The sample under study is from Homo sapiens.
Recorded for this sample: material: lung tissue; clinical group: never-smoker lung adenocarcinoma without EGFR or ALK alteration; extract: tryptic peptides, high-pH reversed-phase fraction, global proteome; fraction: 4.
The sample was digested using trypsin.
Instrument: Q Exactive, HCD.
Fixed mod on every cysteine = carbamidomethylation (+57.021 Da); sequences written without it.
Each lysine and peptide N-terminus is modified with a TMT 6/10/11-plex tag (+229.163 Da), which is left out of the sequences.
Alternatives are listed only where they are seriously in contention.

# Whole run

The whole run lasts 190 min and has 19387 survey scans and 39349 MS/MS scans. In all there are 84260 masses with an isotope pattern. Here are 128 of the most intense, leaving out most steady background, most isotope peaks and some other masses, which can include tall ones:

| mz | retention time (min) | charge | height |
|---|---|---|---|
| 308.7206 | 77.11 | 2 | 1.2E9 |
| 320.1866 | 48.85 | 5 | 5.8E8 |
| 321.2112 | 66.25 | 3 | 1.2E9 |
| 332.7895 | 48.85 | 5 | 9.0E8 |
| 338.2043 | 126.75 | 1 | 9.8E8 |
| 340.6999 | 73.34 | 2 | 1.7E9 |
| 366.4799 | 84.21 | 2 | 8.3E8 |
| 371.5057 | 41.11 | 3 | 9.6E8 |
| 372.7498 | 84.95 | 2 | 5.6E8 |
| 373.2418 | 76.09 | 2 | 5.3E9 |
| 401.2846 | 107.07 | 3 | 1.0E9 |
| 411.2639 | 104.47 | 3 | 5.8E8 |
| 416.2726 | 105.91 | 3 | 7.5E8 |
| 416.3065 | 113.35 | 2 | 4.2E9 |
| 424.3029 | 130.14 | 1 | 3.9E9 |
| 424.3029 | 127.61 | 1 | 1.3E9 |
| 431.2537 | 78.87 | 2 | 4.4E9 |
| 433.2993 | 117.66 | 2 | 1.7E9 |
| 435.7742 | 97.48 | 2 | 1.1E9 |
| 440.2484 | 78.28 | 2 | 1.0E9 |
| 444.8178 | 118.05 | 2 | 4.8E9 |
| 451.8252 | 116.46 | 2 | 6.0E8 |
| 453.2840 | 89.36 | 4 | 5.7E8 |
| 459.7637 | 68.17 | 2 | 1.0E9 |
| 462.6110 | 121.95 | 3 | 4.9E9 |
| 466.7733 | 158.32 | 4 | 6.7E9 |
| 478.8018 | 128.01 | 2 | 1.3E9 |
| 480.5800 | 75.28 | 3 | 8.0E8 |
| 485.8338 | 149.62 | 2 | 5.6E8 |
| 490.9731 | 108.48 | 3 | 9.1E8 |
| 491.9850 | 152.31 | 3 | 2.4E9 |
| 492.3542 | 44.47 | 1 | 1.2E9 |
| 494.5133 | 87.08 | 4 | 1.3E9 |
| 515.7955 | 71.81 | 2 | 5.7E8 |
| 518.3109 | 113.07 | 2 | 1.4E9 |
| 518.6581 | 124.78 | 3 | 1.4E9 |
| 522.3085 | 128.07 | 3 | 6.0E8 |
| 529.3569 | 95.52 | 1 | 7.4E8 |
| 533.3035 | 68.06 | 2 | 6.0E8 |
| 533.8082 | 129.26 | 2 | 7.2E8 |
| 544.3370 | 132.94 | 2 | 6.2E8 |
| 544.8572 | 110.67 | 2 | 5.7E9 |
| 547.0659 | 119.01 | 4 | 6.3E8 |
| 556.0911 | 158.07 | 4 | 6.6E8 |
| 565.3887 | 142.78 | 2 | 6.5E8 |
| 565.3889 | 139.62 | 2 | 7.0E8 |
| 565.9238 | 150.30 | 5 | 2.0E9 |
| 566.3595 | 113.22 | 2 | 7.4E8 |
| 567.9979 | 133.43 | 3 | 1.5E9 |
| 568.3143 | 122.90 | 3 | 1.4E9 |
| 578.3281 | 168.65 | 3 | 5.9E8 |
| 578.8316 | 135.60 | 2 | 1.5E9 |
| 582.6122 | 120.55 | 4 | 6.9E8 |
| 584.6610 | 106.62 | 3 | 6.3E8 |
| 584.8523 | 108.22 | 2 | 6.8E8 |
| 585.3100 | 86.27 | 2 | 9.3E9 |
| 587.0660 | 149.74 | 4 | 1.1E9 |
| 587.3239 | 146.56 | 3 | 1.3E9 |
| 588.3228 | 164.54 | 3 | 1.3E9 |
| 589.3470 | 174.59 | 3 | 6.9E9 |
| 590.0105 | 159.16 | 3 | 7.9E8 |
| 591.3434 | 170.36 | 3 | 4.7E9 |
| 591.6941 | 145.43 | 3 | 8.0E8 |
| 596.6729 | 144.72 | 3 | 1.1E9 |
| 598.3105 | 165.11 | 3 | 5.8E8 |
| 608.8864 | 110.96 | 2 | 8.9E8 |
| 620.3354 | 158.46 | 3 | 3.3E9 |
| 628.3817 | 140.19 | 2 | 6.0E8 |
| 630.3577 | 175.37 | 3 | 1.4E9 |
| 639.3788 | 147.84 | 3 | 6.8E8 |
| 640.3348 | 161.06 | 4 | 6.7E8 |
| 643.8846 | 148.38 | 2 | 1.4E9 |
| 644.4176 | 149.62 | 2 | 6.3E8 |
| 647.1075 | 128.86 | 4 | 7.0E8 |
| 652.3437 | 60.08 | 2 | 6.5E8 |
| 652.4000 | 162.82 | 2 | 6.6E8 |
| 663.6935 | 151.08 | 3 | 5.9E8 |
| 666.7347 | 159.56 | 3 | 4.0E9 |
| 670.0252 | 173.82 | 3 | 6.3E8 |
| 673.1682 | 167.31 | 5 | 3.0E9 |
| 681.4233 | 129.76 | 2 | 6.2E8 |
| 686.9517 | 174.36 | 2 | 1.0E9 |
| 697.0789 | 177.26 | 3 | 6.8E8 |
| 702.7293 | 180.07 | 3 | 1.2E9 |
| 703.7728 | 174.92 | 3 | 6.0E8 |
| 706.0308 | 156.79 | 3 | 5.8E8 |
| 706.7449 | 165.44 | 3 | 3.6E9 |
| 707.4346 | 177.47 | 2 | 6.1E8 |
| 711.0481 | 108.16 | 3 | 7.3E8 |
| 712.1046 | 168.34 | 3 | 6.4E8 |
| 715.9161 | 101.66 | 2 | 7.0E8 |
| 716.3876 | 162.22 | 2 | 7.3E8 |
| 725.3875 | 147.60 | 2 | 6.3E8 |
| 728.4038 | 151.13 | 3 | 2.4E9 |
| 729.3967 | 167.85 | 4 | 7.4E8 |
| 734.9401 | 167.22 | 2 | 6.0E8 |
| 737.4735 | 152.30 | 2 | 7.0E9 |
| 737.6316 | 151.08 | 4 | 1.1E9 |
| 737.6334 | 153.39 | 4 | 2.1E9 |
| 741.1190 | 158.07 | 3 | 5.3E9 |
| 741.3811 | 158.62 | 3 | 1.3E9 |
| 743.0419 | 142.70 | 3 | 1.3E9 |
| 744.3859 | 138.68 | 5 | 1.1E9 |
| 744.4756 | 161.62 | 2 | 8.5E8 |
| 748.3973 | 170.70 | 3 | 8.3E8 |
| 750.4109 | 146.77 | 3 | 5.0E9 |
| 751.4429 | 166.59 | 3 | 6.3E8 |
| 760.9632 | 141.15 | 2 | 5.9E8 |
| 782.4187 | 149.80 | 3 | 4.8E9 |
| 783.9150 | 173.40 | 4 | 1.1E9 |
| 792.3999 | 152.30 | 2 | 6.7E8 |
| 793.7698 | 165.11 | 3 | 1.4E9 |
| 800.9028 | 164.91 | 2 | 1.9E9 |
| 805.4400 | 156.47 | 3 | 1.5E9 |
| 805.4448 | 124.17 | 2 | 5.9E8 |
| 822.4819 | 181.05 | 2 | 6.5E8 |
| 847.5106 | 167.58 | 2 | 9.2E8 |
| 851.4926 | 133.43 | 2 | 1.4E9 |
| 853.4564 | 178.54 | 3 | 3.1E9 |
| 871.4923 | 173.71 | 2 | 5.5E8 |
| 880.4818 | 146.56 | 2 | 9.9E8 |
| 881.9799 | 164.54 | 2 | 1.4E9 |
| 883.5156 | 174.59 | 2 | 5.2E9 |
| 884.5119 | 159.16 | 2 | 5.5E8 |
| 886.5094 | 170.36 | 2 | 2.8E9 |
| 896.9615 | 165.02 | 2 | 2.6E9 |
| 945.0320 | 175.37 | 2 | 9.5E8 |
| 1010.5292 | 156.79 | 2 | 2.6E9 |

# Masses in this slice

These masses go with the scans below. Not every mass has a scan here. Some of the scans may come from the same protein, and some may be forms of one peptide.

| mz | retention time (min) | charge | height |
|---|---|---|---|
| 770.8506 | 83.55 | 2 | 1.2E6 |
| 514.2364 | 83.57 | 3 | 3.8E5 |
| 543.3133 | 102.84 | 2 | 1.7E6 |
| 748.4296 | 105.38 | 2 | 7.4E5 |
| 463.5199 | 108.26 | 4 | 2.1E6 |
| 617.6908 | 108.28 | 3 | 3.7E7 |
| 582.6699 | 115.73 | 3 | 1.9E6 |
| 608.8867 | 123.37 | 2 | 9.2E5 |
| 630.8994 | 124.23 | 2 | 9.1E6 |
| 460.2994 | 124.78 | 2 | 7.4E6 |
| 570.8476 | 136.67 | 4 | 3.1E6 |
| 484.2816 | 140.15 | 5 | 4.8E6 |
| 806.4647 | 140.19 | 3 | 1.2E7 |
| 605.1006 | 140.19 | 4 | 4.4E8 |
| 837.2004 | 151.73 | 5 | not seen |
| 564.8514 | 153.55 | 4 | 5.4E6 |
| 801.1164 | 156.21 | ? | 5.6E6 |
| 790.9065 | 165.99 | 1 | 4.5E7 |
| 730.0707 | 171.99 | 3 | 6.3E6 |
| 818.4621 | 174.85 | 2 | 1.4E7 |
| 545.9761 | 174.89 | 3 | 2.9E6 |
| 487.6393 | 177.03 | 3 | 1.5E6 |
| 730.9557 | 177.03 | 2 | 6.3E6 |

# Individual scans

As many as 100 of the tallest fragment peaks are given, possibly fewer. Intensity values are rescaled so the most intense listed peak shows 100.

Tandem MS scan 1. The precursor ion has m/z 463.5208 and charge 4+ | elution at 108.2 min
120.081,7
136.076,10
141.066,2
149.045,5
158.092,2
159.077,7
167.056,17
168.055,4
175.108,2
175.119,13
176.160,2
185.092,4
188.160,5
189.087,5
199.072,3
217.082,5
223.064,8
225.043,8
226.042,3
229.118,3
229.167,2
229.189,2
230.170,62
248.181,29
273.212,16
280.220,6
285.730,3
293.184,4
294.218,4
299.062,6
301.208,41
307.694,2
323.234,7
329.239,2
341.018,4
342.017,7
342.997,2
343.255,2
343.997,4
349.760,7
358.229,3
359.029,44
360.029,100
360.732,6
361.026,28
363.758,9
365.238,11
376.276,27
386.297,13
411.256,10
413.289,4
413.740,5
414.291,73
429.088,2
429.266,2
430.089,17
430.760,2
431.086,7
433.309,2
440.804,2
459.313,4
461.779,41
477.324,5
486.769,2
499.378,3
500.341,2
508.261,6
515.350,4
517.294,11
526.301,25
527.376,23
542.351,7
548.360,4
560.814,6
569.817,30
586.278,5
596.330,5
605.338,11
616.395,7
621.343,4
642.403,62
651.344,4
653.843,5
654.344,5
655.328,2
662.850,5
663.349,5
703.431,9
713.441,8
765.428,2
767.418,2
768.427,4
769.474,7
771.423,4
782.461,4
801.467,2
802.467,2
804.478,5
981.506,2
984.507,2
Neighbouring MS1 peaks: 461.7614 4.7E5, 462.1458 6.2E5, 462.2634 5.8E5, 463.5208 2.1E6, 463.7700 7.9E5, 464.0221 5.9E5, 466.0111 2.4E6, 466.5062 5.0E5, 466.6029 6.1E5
Match: ALLDASETTSTRK, probability 98%
Fragment ions: 376.276 [y_1], 360.732 [y_4++], 411.256 [y_5++], 461.779 [y_6++], 526.301 [y_7++], 569.817 [y_8++], 605.338 [y_9++], 662.850 [y_10++], 301.208 [b_1], 414.291 [b_2], 527.376 [b_3], 642.403 [b_4], 713.441 [b_5], 515.350 [y_2-NH3], 616.395 [y_3-NH3], 703.431 [y_4-NH3], 804.478 [y_5-NH3], 517.294 [y_7-H2O++], 560.814 [y_8-H2O++], 596.330 [y_9-H2O++], 653.843 [y_10-H2O++], 767.418 [y_12-NH3++], 782.461 [b_6-H2O], 273.212 [a_1], 386.297 [a_2], 499.378 [a_3], 141.066 [internal-AS-H2O], 159.077 [internal-AS], 189.087 [internal-TS], 199.072 [internal-SE-H2O], 217.082 [internal-SE], 229.118 [internal-LD], 230.170 [cleaved tag], 654.344 [y_10-H2O++ isotope], 663.349 [y_10++ isotope]

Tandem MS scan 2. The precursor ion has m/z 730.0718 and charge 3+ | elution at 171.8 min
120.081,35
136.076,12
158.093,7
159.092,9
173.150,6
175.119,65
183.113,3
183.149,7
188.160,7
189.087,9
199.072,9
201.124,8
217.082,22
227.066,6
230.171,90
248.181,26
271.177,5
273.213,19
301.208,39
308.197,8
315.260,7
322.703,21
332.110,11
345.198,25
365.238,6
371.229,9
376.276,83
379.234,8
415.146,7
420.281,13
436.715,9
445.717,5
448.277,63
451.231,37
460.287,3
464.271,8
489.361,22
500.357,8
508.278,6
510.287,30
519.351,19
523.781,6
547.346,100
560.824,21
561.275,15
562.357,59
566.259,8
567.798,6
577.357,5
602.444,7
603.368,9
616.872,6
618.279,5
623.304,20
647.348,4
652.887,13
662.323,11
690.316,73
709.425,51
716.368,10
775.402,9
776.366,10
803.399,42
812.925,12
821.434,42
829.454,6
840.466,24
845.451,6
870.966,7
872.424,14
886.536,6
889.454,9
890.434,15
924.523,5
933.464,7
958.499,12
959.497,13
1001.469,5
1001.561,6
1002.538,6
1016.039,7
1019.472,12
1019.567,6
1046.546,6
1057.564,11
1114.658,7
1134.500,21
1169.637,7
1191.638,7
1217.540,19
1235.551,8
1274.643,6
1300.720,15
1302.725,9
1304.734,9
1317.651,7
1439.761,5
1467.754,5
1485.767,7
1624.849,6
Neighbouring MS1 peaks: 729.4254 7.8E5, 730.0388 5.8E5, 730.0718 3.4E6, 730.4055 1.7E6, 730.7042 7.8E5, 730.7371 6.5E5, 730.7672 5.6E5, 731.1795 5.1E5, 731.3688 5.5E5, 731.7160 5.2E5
Match: AFVPPLAEDLLARDFER, probability 99%
Fragment ions: 175.119 [y_1], 451.231 [y_3], 566.259 [y_4], 1019.567 [y_8], 510.287 [y_8++], 567.798 [y_9++], 821.434 [y_14++], 870.966 [y_15++], 301.208 [b_1], 448.277 [b_2], 547.346 [b_3], 1169.637 [b_9], 158.093 [y_1-NH3], 776.366 [y_6-NH3], 889.454 [y_7-NH3], 1001.561 [y_8-H2O], 1002.538 [y_8-NH3], 1317.651 [y_11-NH3], 1624.849 [y_14-NH3], 812.925 [y_14-NH3++], 273.213 [a_1], 420.281 [a_2], 519.351 [a_3], 308.197 [internal-PPL], 379.234 [internal-PPLA], 508.278 [internal-PPLAE], 623.304 [internal-PPLAED], 120.081 [imm. F], 230.171 [cleaved tag]

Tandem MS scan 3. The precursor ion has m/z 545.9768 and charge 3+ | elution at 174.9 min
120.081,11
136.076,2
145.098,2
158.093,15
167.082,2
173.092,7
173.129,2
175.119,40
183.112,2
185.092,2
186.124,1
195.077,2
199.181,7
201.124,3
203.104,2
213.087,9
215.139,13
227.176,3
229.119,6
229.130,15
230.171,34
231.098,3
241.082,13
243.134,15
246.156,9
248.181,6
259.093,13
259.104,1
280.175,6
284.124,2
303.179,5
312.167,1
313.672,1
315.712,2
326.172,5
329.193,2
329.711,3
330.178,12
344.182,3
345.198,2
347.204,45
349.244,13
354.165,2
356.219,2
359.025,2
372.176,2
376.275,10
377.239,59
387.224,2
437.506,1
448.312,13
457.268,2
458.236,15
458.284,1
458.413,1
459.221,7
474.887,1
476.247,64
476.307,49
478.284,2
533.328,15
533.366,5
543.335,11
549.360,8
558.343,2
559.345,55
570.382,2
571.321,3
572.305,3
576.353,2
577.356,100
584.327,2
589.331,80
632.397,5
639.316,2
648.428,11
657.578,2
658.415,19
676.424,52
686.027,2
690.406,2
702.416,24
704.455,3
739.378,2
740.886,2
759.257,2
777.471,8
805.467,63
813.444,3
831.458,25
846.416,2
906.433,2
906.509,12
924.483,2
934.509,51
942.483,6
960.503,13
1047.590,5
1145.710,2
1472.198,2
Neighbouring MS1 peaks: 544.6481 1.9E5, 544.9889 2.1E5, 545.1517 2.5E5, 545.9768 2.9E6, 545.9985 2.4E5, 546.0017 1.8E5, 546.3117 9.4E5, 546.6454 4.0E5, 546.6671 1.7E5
Match: FVTVEELLETAR, probability 99%
Fragment ions: 175.119 [y_1], 246.156 [y_2], 347.204 [y_3], 476.247 [y_4], 589.331 [y_5], 702.416 [y_6], 831.458 [y_7], 960.503 [y_8], 377.239 [b_1], 476.307 [b_2], 577.356 [b_3], 676.424 [b_4], 805.467 [b_5], 934.509 [b_6], 1047.590 [b_7], 158.093 [y_1-NH3], 229.130 [y_2-NH3], 329.193 [y_3-H2O], 330.178 [y_3-NH3], 458.236 [y_4-H2O], 459.221 [y_4-NH3], 571.321 [y_5-H2O], 572.305 [y_5-NH3], 813.444 [y_7-H2O], 942.483 [y_8-H2O], 559.345 [b_3-H2O], 658.415 [b_4-H2O], 349.244 [a_1], 448.312 [a_2], 549.360 [a_3], 648.428 [a_4], 777.471 [a_5], 906.509 [a_6], 145.098 [internal-TA-CO], 173.092 [internal-TA], 173.129 [internal-VT-CO], 183.112 [internal-VT-H2O], 199.181 [internal-LL-CO], 201.124 [internal-VT], 203.104 [internal-ET-CO], 213.087 [internal-ET-H2O], 215.139 [internal-EL-CO], 227.176 [internal-LL], 229.119 [internal-VE], 231.098 [internal-ET], 241.082 [internal-EE-H2O], 243.134 [internal-EL], 259.093 [internal-EE], 326.172 [internal-LET-H2O], 344.182 [internal-LET], 354.165 [internal-EEL-H2O], 356.219 [internal-ELL], 372.176 [internal-EEL], 457.268 [internal-LLET], 120.081 [imm. F], 230.171 [cleaved tag]

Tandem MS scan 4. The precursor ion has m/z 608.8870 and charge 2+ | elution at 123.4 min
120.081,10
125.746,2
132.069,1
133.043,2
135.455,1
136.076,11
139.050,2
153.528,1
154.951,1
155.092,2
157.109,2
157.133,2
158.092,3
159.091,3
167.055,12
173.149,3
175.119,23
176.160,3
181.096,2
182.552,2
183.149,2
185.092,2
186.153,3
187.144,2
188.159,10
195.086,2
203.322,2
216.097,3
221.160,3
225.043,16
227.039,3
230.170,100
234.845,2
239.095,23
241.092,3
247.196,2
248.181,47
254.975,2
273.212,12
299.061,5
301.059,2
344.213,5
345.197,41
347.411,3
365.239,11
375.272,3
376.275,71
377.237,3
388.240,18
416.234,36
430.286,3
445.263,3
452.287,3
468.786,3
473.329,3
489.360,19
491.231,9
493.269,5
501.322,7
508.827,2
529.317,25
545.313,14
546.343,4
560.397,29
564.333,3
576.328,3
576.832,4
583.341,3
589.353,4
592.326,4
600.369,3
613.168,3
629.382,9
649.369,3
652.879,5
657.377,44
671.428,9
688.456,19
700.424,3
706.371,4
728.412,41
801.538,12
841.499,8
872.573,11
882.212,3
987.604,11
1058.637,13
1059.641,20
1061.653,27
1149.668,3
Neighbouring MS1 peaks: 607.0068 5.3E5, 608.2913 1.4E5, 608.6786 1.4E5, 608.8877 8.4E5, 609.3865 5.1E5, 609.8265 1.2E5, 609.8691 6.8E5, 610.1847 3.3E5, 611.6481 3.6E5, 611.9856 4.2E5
Match: DALQAIK, probability 95%
Fragment ions: 376.275 [y_1], 489.360 [y_2], 560.397 [y_3], 688.456 [y_4], 801.538 [y_5], 872.573 [y_6], 345.197 [b_1], 416.234 [b_2], 529.317 [b_3], 657.377 [b_4], 728.412 [b_5], 841.499 [b_6], 671.428 [y_4-NH3], 388.240 [a_2], 501.322 [a_3], 629.382 [a_4], 600.369 [precursor-NH3++], 230.170 [cleaved tag]

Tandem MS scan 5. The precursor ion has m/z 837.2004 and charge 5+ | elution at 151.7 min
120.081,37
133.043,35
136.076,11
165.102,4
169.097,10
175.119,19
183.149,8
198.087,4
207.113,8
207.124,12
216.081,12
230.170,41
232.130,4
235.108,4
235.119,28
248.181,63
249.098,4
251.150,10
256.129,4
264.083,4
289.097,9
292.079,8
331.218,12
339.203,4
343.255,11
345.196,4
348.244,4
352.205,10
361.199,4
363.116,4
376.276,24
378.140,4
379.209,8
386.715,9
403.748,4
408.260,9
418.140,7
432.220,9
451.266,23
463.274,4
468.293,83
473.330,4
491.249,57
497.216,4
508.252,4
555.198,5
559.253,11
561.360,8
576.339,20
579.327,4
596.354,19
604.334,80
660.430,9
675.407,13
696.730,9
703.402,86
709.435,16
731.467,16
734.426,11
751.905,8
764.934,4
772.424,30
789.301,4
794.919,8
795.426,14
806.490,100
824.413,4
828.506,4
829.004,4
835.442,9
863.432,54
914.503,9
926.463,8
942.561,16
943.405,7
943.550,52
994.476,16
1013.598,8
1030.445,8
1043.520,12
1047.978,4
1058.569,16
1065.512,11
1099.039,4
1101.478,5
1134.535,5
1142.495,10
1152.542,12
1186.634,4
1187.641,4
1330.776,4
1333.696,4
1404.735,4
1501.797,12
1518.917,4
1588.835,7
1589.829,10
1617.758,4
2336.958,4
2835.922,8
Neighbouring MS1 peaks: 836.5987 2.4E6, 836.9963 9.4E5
Match: TCLVCMASFCQEHLQPHFDSPAFQDHPLQPPVR picked at isotope +3, probability 98%
Fragment ions: 175.119 [y_1], 468.293 [y_4], 596.354 [y_5], 709.435 [y_6], 806.490 [y_7], 403.748 [y_7++], 943.550 [y_8], 1058.569 [y_9], 1186.634 [y_10], 1333.696 [y_11], 1404.735 [y_12], 1501.797 [y_13], 1588.835 [y_14], 794.919 [y_14++], 331.218 [b_1], 491.249 [b_2], 604.334 [b_3], 703.402 [b_4], 863.432 [b_5], 994.476 [b_6], 1065.512 [b_7], 1152.542 [b_8], 1047.978 [b_15++], 451.266 [y_4-NH3], 579.327 [y_5-NH3], 1134.535 [b_8-H2O], 576.339 [a_3], 675.407 [a_4], 835.442 [a_5], 169.097 [internal-PA], 207.113 [internal-SF-CO], 207.124 [internal-PH-CO], 235.108 [internal-SF], 235.119 [internal-PH], 251.150 [internal-HL], 256.129 [internal-SPA], 264.083 [internal-CM-CO], 289.097 [internal-CQ], 292.079 [internal-CM], 339.203 [internal-LQP], 363.116 [internal-CMA], 379.209 [internal-HLQ], 418.140 [internal-CQE], 497.216 [internal-PHFD], 508.252 [internal-QEHL], 555.198 [internal-CQEH], 559.253 [internal-PAFQD], 120.081 [imm. F], 133.043 [imm. C(cam)], 230.170 [cleaved tag], 795.426 [y_14++ isotope], 1187.641 [y_10 isotope], 1589.829 [y_14 isotope]

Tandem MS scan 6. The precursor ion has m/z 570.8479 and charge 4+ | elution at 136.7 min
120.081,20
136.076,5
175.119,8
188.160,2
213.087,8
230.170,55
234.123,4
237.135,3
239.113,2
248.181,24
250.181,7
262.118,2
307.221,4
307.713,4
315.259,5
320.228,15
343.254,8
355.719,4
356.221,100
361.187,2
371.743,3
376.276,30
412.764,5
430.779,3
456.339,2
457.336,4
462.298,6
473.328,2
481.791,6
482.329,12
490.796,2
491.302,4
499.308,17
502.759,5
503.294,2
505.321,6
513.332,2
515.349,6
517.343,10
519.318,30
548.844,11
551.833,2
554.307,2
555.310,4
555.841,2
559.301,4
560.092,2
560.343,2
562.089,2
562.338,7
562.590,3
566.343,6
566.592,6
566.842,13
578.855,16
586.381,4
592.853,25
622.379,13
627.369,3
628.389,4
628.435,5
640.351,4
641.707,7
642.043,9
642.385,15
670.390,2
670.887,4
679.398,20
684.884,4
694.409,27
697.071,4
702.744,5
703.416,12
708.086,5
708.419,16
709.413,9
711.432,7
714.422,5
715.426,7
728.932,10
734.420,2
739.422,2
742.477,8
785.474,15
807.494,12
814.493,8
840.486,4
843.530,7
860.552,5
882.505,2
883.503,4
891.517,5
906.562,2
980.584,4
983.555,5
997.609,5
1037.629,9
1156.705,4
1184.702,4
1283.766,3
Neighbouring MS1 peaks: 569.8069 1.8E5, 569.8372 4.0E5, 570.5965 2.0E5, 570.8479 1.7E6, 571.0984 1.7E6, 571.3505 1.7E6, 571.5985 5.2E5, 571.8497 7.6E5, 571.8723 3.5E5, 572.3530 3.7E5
Match: IRPDIVNFVHTNLRK, probability 99%
Fragment ions: 376.276 [y_1], 860.552 [y_5], 430.779 [y_5++], 997.609 [y_6], 499.308 [y_6++], 548.844 [y_7++], 622.379 [y_8++], 679.398 [y_9++], 728.932 [y_10++], 785.474 [y_11++], 891.517 [y_13++], 343.254 [b_1], 250.181 [b_2++], 711.432 [b_4], 356.221 [b_4++], 412.764 [b_5++], 462.298 [b_6++], 1037.629 [b_7], 519.318 [b_7++], 1184.702 [b_8], 592.853 [b_8++], 1283.766 [b_9], 642.385 [b_9++], 515.349 [y_2-NH3], 628.435 [y_3-NH3], 742.477 [y_4-NH3], 371.743 [y_4-NH3++], 843.530 [y_5-NH3], 980.584 [y_6-NH3], 490.796 [y_6-NH3++], 670.390 [y_9-H2O++], 670.887 [y_9-NH3++], 882.505 [y_13-H2O++], 482.329 [b_2-NH3], 694.409 [b_4-NH3], 807.494 [b_5-NH3], 906.562 [b_6-NH3], 315.259 [a_1], 1156.705 [a_8], 566.343 [precursor-H2O++++], 566.592 [precursor-NH3++++], 213.087 [internal-PD], 234.123 [internal-NF-CO], 237.135 [internal-VH], 239.113 [internal-HT], 262.118 [internal-NF], 361.187 [internal-VNF], 120.081 [imm. F], 230.170 [cleaved tag], 566.842 [precursor-NH3++++ isotope]

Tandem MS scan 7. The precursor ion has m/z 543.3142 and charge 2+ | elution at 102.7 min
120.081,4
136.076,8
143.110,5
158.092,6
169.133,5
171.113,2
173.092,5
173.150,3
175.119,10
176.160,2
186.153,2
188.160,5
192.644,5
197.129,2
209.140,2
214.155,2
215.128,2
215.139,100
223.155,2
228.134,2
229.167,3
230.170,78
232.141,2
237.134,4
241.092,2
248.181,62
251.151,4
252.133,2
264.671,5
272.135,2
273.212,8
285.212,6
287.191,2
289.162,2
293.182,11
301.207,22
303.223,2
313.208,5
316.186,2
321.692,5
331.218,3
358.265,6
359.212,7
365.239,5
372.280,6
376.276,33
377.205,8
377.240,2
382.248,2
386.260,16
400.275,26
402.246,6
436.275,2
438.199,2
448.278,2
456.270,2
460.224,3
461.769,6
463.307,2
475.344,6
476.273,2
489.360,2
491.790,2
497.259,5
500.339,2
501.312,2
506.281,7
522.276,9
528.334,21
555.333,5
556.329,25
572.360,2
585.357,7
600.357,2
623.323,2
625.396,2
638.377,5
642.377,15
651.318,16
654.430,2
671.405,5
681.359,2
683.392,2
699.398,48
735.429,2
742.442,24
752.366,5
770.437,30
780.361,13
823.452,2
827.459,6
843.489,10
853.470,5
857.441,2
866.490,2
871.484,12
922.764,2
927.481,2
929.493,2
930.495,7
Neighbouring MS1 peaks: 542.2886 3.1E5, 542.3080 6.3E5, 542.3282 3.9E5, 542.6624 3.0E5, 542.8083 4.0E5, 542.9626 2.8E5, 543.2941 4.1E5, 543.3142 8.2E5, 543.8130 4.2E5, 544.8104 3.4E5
Match: AVQGGGATPV, probability 90%
Fragment ions: 215.139 [y_2], 316.186 [y_3], 301.207 [b_1], 400.275 [b_2], 528.334 [b_3], 585.357 [b_4], 642.377 [b_5], 699.398 [b_6], 770.437 [b_7], 871.484 [b_8], 197.129 [y_2-H2O], 853.470 [b_8-H2O], 273.212 [a_1], 372.280 [a_2], 500.339 [a_3], 671.405 [a_6], 742.442 [a_7], 843.489 [a_8], 230.170 [cleaved tag]

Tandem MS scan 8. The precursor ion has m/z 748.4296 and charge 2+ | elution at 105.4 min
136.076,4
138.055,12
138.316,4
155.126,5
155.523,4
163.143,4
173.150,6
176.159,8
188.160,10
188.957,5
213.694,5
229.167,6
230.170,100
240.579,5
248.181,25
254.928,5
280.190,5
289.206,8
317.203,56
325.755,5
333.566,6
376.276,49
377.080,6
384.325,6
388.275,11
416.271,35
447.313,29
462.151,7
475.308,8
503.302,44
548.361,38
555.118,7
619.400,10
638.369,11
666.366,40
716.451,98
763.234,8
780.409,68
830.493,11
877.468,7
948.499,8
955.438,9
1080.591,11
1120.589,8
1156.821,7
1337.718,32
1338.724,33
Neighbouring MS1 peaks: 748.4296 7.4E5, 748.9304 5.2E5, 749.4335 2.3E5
Match: SVSYNPATAK, probability 99%
Fragment ions: 376.276 [y_1], 447.313 [y_2], 548.361 [y_3], 619.400 [y_4], 716.451 [y_5], 830.493 [y_6], 1080.591 [y_8], 317.203 [b_1], 416.271 [b_2], 503.302 [b_3], 666.366 [b_4], 780.409 [b_5], 877.468 [b_6], 948.499 [b_7], 1120.589 [b_9], 289.206 [a_1], 388.275 [a_2], 475.308 [a_3], 638.369 [a_4], 136.076 [imm. Y], 230.170 [cleaved tag]

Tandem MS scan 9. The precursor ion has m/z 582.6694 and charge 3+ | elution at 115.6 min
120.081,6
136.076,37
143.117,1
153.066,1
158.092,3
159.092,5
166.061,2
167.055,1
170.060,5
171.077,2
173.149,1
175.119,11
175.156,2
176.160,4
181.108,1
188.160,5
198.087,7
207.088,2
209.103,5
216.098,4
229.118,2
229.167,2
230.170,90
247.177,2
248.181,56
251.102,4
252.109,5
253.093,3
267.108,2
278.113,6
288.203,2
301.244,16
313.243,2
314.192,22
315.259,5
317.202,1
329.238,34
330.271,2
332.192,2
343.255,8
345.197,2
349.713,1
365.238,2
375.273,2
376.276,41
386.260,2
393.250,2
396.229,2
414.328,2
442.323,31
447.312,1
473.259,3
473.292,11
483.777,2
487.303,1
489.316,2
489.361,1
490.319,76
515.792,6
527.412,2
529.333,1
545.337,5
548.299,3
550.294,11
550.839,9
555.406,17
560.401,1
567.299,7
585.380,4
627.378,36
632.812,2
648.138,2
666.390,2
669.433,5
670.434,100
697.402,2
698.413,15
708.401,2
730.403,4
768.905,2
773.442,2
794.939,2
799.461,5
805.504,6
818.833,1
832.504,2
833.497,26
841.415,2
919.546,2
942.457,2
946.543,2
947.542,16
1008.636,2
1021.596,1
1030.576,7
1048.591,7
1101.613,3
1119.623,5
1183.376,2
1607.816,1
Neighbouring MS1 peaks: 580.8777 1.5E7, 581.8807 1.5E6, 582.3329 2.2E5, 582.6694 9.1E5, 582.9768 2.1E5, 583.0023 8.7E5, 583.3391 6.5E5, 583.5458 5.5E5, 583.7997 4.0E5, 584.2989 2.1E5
Match: VILDYNTAHNK, probability 99%
Fragment ions: 376.276 [y_1], 490.319 [y_2], 627.378 [y_3], 314.192 [y_3++], 698.413 [y_4], 349.713 [y_4++], 799.461 [y_5], 473.259 [y_10+++], 329.238 [b_1], 442.323 [b_2], 555.406 [b_3], 670.434 [b_4], 833.497 [b_5], 947.542 [b_6], 1048.591 [b_7], 1119.623 [b_8], 473.292 [y_2-NH3], 1030.576 [b_7-H2O], 1101.613 [b_8-H2O], 301.244 [a_1], 414.328 [a_2], 527.412 [a_3], 805.504 [a_5], 919.546 [a_6], 181.108 [internal-AH-CO], 198.087 [internal-NT-H2O], 209.103 [internal-AH], 216.098 [internal-NT], 229.118 [internal-LD], 252.109 [internal-HN], 278.113 [internal-YN], 136.076 [imm. Y], 230.170 [cleaved tag]

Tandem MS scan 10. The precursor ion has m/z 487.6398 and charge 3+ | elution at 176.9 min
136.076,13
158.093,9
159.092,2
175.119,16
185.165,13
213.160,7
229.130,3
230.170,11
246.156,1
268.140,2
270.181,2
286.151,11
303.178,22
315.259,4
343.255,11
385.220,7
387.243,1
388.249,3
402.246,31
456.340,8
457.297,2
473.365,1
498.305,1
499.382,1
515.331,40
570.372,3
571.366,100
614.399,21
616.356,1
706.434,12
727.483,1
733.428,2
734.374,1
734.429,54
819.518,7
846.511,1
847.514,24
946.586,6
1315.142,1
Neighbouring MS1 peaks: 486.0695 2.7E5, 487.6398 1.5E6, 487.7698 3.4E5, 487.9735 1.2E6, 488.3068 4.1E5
Match: LLDYLVIVGAR, probability 99%
Fragment ions: 175.119 [y_1], 246.156 [y_2], 303.178 [y_3], 402.246 [y_4], 515.331 [y_5], 614.399 [y_6], 727.483 [y_7], 343.255 [b_1], 456.340 [b_2], 571.366 [b_3], 734.429 [b_4], 847.514 [b_5], 946.586 [b_6], 158.093 [y_1-NH3], 229.130 [y_2-NH3], 286.151 [y_3-NH3], 385.220 [y_4-NH3], 498.305 [y_5-NH3], 315.259 [a_1], 706.434 [a_4], 819.518 [a_5], 185.165 [internal-LV-CO], 213.160 [internal-LV], 270.181 [internal-IVG], 136.076 [imm. Y], 230.170 [cleaved tag]

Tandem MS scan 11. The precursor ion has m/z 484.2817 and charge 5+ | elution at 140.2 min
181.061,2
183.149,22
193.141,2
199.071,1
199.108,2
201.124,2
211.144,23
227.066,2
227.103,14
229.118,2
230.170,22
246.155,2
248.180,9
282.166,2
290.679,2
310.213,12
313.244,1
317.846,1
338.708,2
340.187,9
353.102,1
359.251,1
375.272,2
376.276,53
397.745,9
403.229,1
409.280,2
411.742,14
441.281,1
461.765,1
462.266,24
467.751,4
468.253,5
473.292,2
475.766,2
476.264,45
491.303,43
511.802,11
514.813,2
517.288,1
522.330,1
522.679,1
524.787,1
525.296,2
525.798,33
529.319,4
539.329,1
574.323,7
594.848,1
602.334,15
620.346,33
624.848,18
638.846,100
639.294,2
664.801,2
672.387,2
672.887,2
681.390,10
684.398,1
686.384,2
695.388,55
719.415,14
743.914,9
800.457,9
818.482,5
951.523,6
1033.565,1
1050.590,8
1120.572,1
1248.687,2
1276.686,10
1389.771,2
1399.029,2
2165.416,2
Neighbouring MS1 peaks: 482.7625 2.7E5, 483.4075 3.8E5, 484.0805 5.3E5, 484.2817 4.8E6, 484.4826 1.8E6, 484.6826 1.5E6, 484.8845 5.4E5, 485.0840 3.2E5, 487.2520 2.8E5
Match: GHRIEEVPELPLVVEDK, probability 99%
Fragment ions: 376.276 [y_1], 491.303 [y_2], 246.155 [y_2++], 620.346 [y_3], 719.415 [y_4], 818.482 [y_5], 514.813 [y_7++], 684.398 [y_10++], 290.679 [b_3++], 411.742 [b_5++], 951.523 [b_6], 476.264 [b_6++], 317.846 [b_6+++], 1050.590 [b_7], 525.798 [b_7++], 574.323 [b_8++], 1276.686 [b_9], 638.846 [b_9++], 1389.771 [b_10], 695.388 [b_10++], 743.914 [b_11++], 800.457 [b_12++], 359.251 [y_1-NH3], 473.292 [y_2-H2O], 602.334 [y_3-H2O], 282.166 [b_3-NH3++], 338.708 [b_4-NH3++], 403.229 [b_5-NH3++], 467.751 [b_6-NH3++], 1033.565 [b_7-NH3], 517.288 [b_7-NH3++], 686.384 [b_10-H2O++], 1248.687 [a_9], 183.149 [internal-LP-CO], 199.108 [internal-PE-CO], 201.124 [internal-EV-CO], 211.144 [internal-LP], 227.103 [internal-PE], 229.118 [internal-EV], 310.213 [internal-PLV], 340.187 [internal-PEL], 409.280 [internal-PLVV], 230.170 [cleaved tag]

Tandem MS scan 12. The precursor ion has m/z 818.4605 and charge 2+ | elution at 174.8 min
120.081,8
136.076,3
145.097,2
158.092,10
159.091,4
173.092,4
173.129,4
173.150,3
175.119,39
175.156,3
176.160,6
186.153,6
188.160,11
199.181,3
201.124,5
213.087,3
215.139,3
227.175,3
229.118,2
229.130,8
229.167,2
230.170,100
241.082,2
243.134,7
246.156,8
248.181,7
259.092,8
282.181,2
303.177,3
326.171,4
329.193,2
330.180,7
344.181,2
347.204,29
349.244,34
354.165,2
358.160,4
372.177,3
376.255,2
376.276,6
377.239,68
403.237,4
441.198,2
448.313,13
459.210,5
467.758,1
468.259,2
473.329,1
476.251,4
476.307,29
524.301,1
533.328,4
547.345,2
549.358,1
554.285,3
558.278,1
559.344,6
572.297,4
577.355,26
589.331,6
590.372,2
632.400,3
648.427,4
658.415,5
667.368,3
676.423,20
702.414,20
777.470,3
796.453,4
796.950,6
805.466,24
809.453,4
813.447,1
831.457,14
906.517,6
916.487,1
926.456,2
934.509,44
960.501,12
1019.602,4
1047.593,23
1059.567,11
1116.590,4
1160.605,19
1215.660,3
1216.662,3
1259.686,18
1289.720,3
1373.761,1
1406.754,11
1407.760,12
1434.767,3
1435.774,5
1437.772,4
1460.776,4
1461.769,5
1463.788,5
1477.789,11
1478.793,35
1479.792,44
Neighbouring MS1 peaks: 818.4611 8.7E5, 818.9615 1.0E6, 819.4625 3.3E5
Same neutral mass as scan 3, at another charge and at about the same time. Shared peaks include scan 3's y_1, y_2, y_3, y_4, y_5, y_6, y_7 and y_8.
Match: FVTVEELLETAR, probability 99%
Fragment ions: 175.119 [y_1], 246.156 [y_2], 347.204 [y_3], 476.251 [y_4], 589.331 [y_5], 702.414 [y_6], 831.457 [y_7], 960.501 [y_8], 1059.567 [y_9], 1259.686 [y_11], 377.239 [b_1], 476.307 [b_2], 577.355 [b_3], 676.423 [b_4], 805.466 [b_5], 934.509 [b_6], 1047.593 [b_7], 1289.720 [b_9], 158.092 [y_1-NH3], 229.130 [y_2-NH3], 329.193 [y_3-H2O], 330.180 [y_3-NH3], 813.447 [y_7-H2O], 559.344 [b_3-H2O], 658.415 [b_4-H2O], 349.244 [a_1], 448.313 [a_2], 549.358 [a_3], 648.427 [a_4], 777.470 [a_5], 906.517 [a_6], 1019.602 [a_7], 809.453 [precursor-H2O++], 145.097 [internal-TA-CO], 173.092 [internal-TA], 173.129 [internal-VT-CO], 199.181 [internal-LL-CO], 201.124 [internal-VT], 215.139 [internal-EL-CO], 227.175 [internal-LL], 229.118 [internal-VE], 241.082 [internal-EE-H2O], 243.134 [internal-EL], 259.092 [internal-EE], 326.171 [internal-LET-H2O], 344.181 [internal-LET], 354.165 [internal-EEL-H2O], 358.160 [internal-VEE], 372.177 [internal-EEL], 459.210 [internal-TVEE], 120.081 [imm. F], 230.170 [cleaved tag]

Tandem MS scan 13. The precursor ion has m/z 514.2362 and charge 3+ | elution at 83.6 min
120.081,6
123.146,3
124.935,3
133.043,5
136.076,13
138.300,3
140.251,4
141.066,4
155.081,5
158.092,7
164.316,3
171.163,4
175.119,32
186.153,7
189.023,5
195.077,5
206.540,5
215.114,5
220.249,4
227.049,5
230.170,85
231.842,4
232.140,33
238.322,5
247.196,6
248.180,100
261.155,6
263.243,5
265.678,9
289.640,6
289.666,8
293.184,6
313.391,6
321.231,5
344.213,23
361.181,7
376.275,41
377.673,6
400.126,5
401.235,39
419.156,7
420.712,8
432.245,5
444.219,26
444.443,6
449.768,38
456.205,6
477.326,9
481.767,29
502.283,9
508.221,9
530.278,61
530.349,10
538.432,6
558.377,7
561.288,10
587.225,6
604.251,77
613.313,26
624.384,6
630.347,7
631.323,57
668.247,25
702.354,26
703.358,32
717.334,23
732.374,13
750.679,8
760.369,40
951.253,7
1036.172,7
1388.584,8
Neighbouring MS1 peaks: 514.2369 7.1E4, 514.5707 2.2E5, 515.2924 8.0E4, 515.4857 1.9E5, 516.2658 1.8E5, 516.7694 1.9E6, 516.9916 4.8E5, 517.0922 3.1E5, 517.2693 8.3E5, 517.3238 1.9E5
Match: NGETELCM[Oxidation]EGR, probability 99%
Fragment ions: 175.119 [y_1], 232.140 [y_2], 361.181 [y_3], 508.221 [y_4], 668.247 [y_5], 344.213 [b_1], 401.235 [b_2], 530.278 [b_3], 631.323 [b_4], 760.369 [b_5], 158.092 [y_1-NH3], 215.114 [y_2-NH3], 444.219 [y_4-CH4SO], 604.251 [y_5-CH4SO], 717.334 [y_6-CH4SO], 613.313 [b_4-H2O], 502.283 [a_3], 732.374 [a_5], 133.043 [imm. C(cam)], 230.170 [cleaved tag]

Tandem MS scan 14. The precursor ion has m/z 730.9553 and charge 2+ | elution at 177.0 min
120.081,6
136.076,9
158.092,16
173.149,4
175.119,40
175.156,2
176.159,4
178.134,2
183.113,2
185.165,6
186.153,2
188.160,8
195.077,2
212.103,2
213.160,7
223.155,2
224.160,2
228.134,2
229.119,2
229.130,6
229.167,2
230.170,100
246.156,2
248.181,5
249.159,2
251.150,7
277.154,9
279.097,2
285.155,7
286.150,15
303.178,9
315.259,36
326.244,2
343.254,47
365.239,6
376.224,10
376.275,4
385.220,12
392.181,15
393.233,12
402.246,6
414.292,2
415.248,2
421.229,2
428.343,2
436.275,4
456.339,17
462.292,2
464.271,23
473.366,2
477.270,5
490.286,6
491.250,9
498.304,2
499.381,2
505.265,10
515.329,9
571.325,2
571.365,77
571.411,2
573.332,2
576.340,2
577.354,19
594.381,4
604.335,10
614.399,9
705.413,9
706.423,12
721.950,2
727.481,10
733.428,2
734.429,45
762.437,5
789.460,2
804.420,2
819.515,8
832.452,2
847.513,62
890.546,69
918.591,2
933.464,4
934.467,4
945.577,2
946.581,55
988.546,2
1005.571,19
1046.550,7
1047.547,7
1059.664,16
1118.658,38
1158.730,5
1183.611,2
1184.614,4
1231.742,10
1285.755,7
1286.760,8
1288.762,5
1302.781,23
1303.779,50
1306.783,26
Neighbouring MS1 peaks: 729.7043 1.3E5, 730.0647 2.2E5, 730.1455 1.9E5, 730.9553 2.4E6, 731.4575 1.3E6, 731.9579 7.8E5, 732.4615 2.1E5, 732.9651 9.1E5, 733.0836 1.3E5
Same neutral mass as scan 10, at another charge and at about the same time. The peaks in common include that scan's b_6, y_1, y_2, y_3, y_4, y_5, y_6 and y_7.
Match: LLDYLVIVGAR, probability 99%
Fragment ions: 175.119 [y_1], 246.156 [y_2], 303.178 [y_3], 402.246 [y_4], 515.329 [y_5], 614.399 [y_6], 727.481 [y_7], 890.546 [y_8], 1005.571 [y_9], 1118.658 [y_10], 343.254 [b_1], 456.339 [b_2], 571.365 [b_3], 734.429 [b_4], 847.513 [b_5], 946.581 [b_6], 1059.664 [b_7], 1158.730 [b_8], 158.092 [y_1-NH3], 229.130 [y_2-NH3], 286.150 [y_3-NH3], 385.220 [y_4-NH3], 498.304 [y_5-NH3], 988.546 [y_9-NH3], 315.259 [a_1], 428.343 [a_2], 819.515 [a_5], 918.591 [a_6], 721.950 [precursor-H2O++], 185.165 [internal-LV-CO], 213.160 [internal-LV], 228.134 [internal-VGA], 229.119 [internal-LD], 249.159 [internal-YL-CO], 277.154 [internal-YL], 279.097 [internal-DY], 326.244 [internal-LVI], 376.224 [internal-YLV], 392.181 [internal-LDY], 491.250 [internal-DYLV], 505.265 [internal-LDYL], 136.076 [imm. Y], 230.170 [cleaved tag]

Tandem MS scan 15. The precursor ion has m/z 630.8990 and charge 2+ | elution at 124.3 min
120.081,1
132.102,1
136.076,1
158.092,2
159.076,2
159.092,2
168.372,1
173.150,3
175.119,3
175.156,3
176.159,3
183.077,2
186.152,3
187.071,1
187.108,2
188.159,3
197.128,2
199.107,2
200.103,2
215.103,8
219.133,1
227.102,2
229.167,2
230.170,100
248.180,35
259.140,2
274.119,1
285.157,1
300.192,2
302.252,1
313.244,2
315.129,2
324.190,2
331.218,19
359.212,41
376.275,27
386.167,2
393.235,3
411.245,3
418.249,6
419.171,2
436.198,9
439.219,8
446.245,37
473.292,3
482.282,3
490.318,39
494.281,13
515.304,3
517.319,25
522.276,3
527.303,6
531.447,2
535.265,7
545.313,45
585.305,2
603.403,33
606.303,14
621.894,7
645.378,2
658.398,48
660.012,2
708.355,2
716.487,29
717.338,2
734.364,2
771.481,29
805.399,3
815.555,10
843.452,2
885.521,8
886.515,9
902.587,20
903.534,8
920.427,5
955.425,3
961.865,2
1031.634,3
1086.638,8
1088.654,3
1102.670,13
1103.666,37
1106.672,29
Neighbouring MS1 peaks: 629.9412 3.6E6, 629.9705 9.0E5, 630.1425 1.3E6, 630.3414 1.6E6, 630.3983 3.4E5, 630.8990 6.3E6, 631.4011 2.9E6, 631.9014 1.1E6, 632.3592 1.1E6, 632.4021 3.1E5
Match: ESVLLNK, probability 99%
Fragment ions: 376.275 [y_1], 490.318 [y_2], 603.403 [y_3], 716.487 [y_4], 815.555 [y_5], 902.587 [y_6], 359.212 [b_1], 446.245 [b_2], 545.313 [b_3], 658.398 [b_4], 771.481 [b_5], 885.521 [b_6], 473.292 [y_2-NH3], 527.303 [b_3-H2O], 331.218 [a_1], 418.249 [a_2], 517.319 [a_3], 621.894 [precursor-H2O++], 187.108 [internal-SV], 300.192 [internal-SVL], 230.170 [cleaved tag]

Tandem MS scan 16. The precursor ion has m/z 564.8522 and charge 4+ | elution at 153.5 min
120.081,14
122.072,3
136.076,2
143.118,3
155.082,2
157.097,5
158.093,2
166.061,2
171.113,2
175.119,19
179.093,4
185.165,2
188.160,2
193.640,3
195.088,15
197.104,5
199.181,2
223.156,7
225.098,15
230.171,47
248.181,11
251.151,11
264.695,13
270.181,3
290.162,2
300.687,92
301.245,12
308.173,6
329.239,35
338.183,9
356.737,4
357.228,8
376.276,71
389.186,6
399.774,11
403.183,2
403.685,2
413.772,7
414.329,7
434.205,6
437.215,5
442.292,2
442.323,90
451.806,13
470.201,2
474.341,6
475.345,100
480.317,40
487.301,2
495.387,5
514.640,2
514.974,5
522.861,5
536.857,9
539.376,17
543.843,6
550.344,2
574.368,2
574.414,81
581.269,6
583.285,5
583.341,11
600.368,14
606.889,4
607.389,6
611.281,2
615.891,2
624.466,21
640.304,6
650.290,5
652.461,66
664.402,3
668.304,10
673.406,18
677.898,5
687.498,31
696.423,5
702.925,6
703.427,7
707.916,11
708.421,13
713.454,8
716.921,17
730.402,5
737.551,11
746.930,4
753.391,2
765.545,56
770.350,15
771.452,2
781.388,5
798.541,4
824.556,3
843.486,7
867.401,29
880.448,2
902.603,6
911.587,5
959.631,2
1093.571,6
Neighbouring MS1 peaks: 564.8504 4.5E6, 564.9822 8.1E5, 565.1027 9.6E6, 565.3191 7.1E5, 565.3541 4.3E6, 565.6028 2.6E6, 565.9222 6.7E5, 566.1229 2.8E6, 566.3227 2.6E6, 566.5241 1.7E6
Match: VLPILHGLGTDSHLVVK, probability 99%
Fragment ions: 376.276 [y_1], 475.345 [y_2], 574.414 [y_3], 687.498 [y_4], 824.556 [y_5], 911.587 [y_6], 677.898 [y_11++], 329.239 [b_1], 442.323 [b_2], 539.376 [b_3], 652.461 [b_4], 765.545 [b_5], 902.603 [b_6], 451.806 [b_6++], 959.631 [b_7], 480.317 [b_7++], 536.857 [b_8++], 615.891 [b_10++], 673.406 [b_11++], 716.921 [b_12++], 606.889 [b_10-H2O++], 664.402 [b_11-H2O++], 707.916 [b_12-H2O++], 301.245 [a_1], 414.329 [a_2], 624.466 [a_4], 737.551 [a_5], 143.118 [internal-GL-CO], 171.113 [internal-GL], 195.088 [internal-HG], 197.104 [internal-SH-CO], 223.156 [internal-LH-CO], 225.098 [internal-SH], 251.151 [internal-LH], 308.173 [internal-LHG], 338.183 [internal-SHL], 230.171 [cleaved tag], 607.389 [b_10-H2O++ isotope], 708.421 [b_12-H2O++ isotope]

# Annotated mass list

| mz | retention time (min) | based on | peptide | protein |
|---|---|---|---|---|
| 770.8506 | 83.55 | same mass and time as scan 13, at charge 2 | NGETELCM[Oxidation]EGR | AHSA1 |
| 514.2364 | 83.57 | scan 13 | NGETELCM[Oxidation]EGR | AHSA1 |
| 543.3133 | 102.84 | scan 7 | AVQGGGATPV | SNRPA |
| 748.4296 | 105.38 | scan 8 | SVSYNPATAK | CA1 |
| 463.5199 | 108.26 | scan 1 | ALLDASETTSTRK | TRIM25 |
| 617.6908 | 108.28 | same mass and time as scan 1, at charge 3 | ALLDASETTSTRK | TRIM25 |
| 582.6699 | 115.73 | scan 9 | VILDYNTAHNK | TRIM25 |
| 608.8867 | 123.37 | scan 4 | DALQAIK | CA1 (or a close relative) |
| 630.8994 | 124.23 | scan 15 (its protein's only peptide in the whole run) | ESVLLNK | PLVAP (rests on one peptide) |
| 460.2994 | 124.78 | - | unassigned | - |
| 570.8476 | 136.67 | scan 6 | IRPDIVNFVHTNLRK | RPL4 |
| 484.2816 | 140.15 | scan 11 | GHRIEEVPELPLVVEDK | RPL4 |
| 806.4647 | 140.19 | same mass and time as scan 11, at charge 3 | GHRIEEVPELPLVVEDK | RPL4 |
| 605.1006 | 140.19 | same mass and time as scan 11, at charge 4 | GHRIEEVPELPLVVEDK | RPL4 |
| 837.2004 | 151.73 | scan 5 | TCLVCMASFCQEHLQPHFDSPAFQDHPLQPPVR picked at isotope +3 | TRIM25 |
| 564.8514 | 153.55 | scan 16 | VLPILHGLGTDSHLVVK | ARAP1 |
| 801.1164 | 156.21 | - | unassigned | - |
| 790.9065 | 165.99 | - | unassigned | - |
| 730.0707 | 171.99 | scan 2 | AFVPPLAEDLLARDFER | ARAP1 |
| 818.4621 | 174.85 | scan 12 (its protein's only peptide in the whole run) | FVTVEELLETAR | TCP11L1 (rests on one peptide) |
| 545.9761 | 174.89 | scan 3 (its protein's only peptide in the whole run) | FVTVEELLETAR | TCP11L1 (rests on one peptide) |
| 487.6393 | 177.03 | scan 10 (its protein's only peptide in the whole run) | LLDYLVIVGAR | MADD (rests on one peptide) |
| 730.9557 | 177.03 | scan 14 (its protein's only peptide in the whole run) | LLDYLVIVGAR | MADD (rests on one peptide) |

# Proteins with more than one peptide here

- Scans 1, 5 and 9: 3 peptides of E3 ubiquitin/ISG15 ligase TRIM25 (TRIM25, Q14258). These scans cover residues 118-150, 250-262 and 459-469 of its 630 residues.
- Scans 2 and 16: 2 peptides of Arf-GAP with Rho-GAP domain, ANK repeat and PH domain-containing protein 1 (ARAP1, Q96P48). These scans cover residues 848-864 and 1241-1257 of its 1450 residues.
- Scans 4 and 8: 2 peptides of Carbonic anhydrase 1 (CA1, P00915). These scans cover residues 49-58 and 163-169 of its 261 residues. 1 of the peptides could also come from a close relative.
- Scans 6 and 11: 2 peptides of Large ribosomal subunit protein uL4 (RPL4, P36578). These scans cover residues 32-46 and 141-157 of its 427 residues.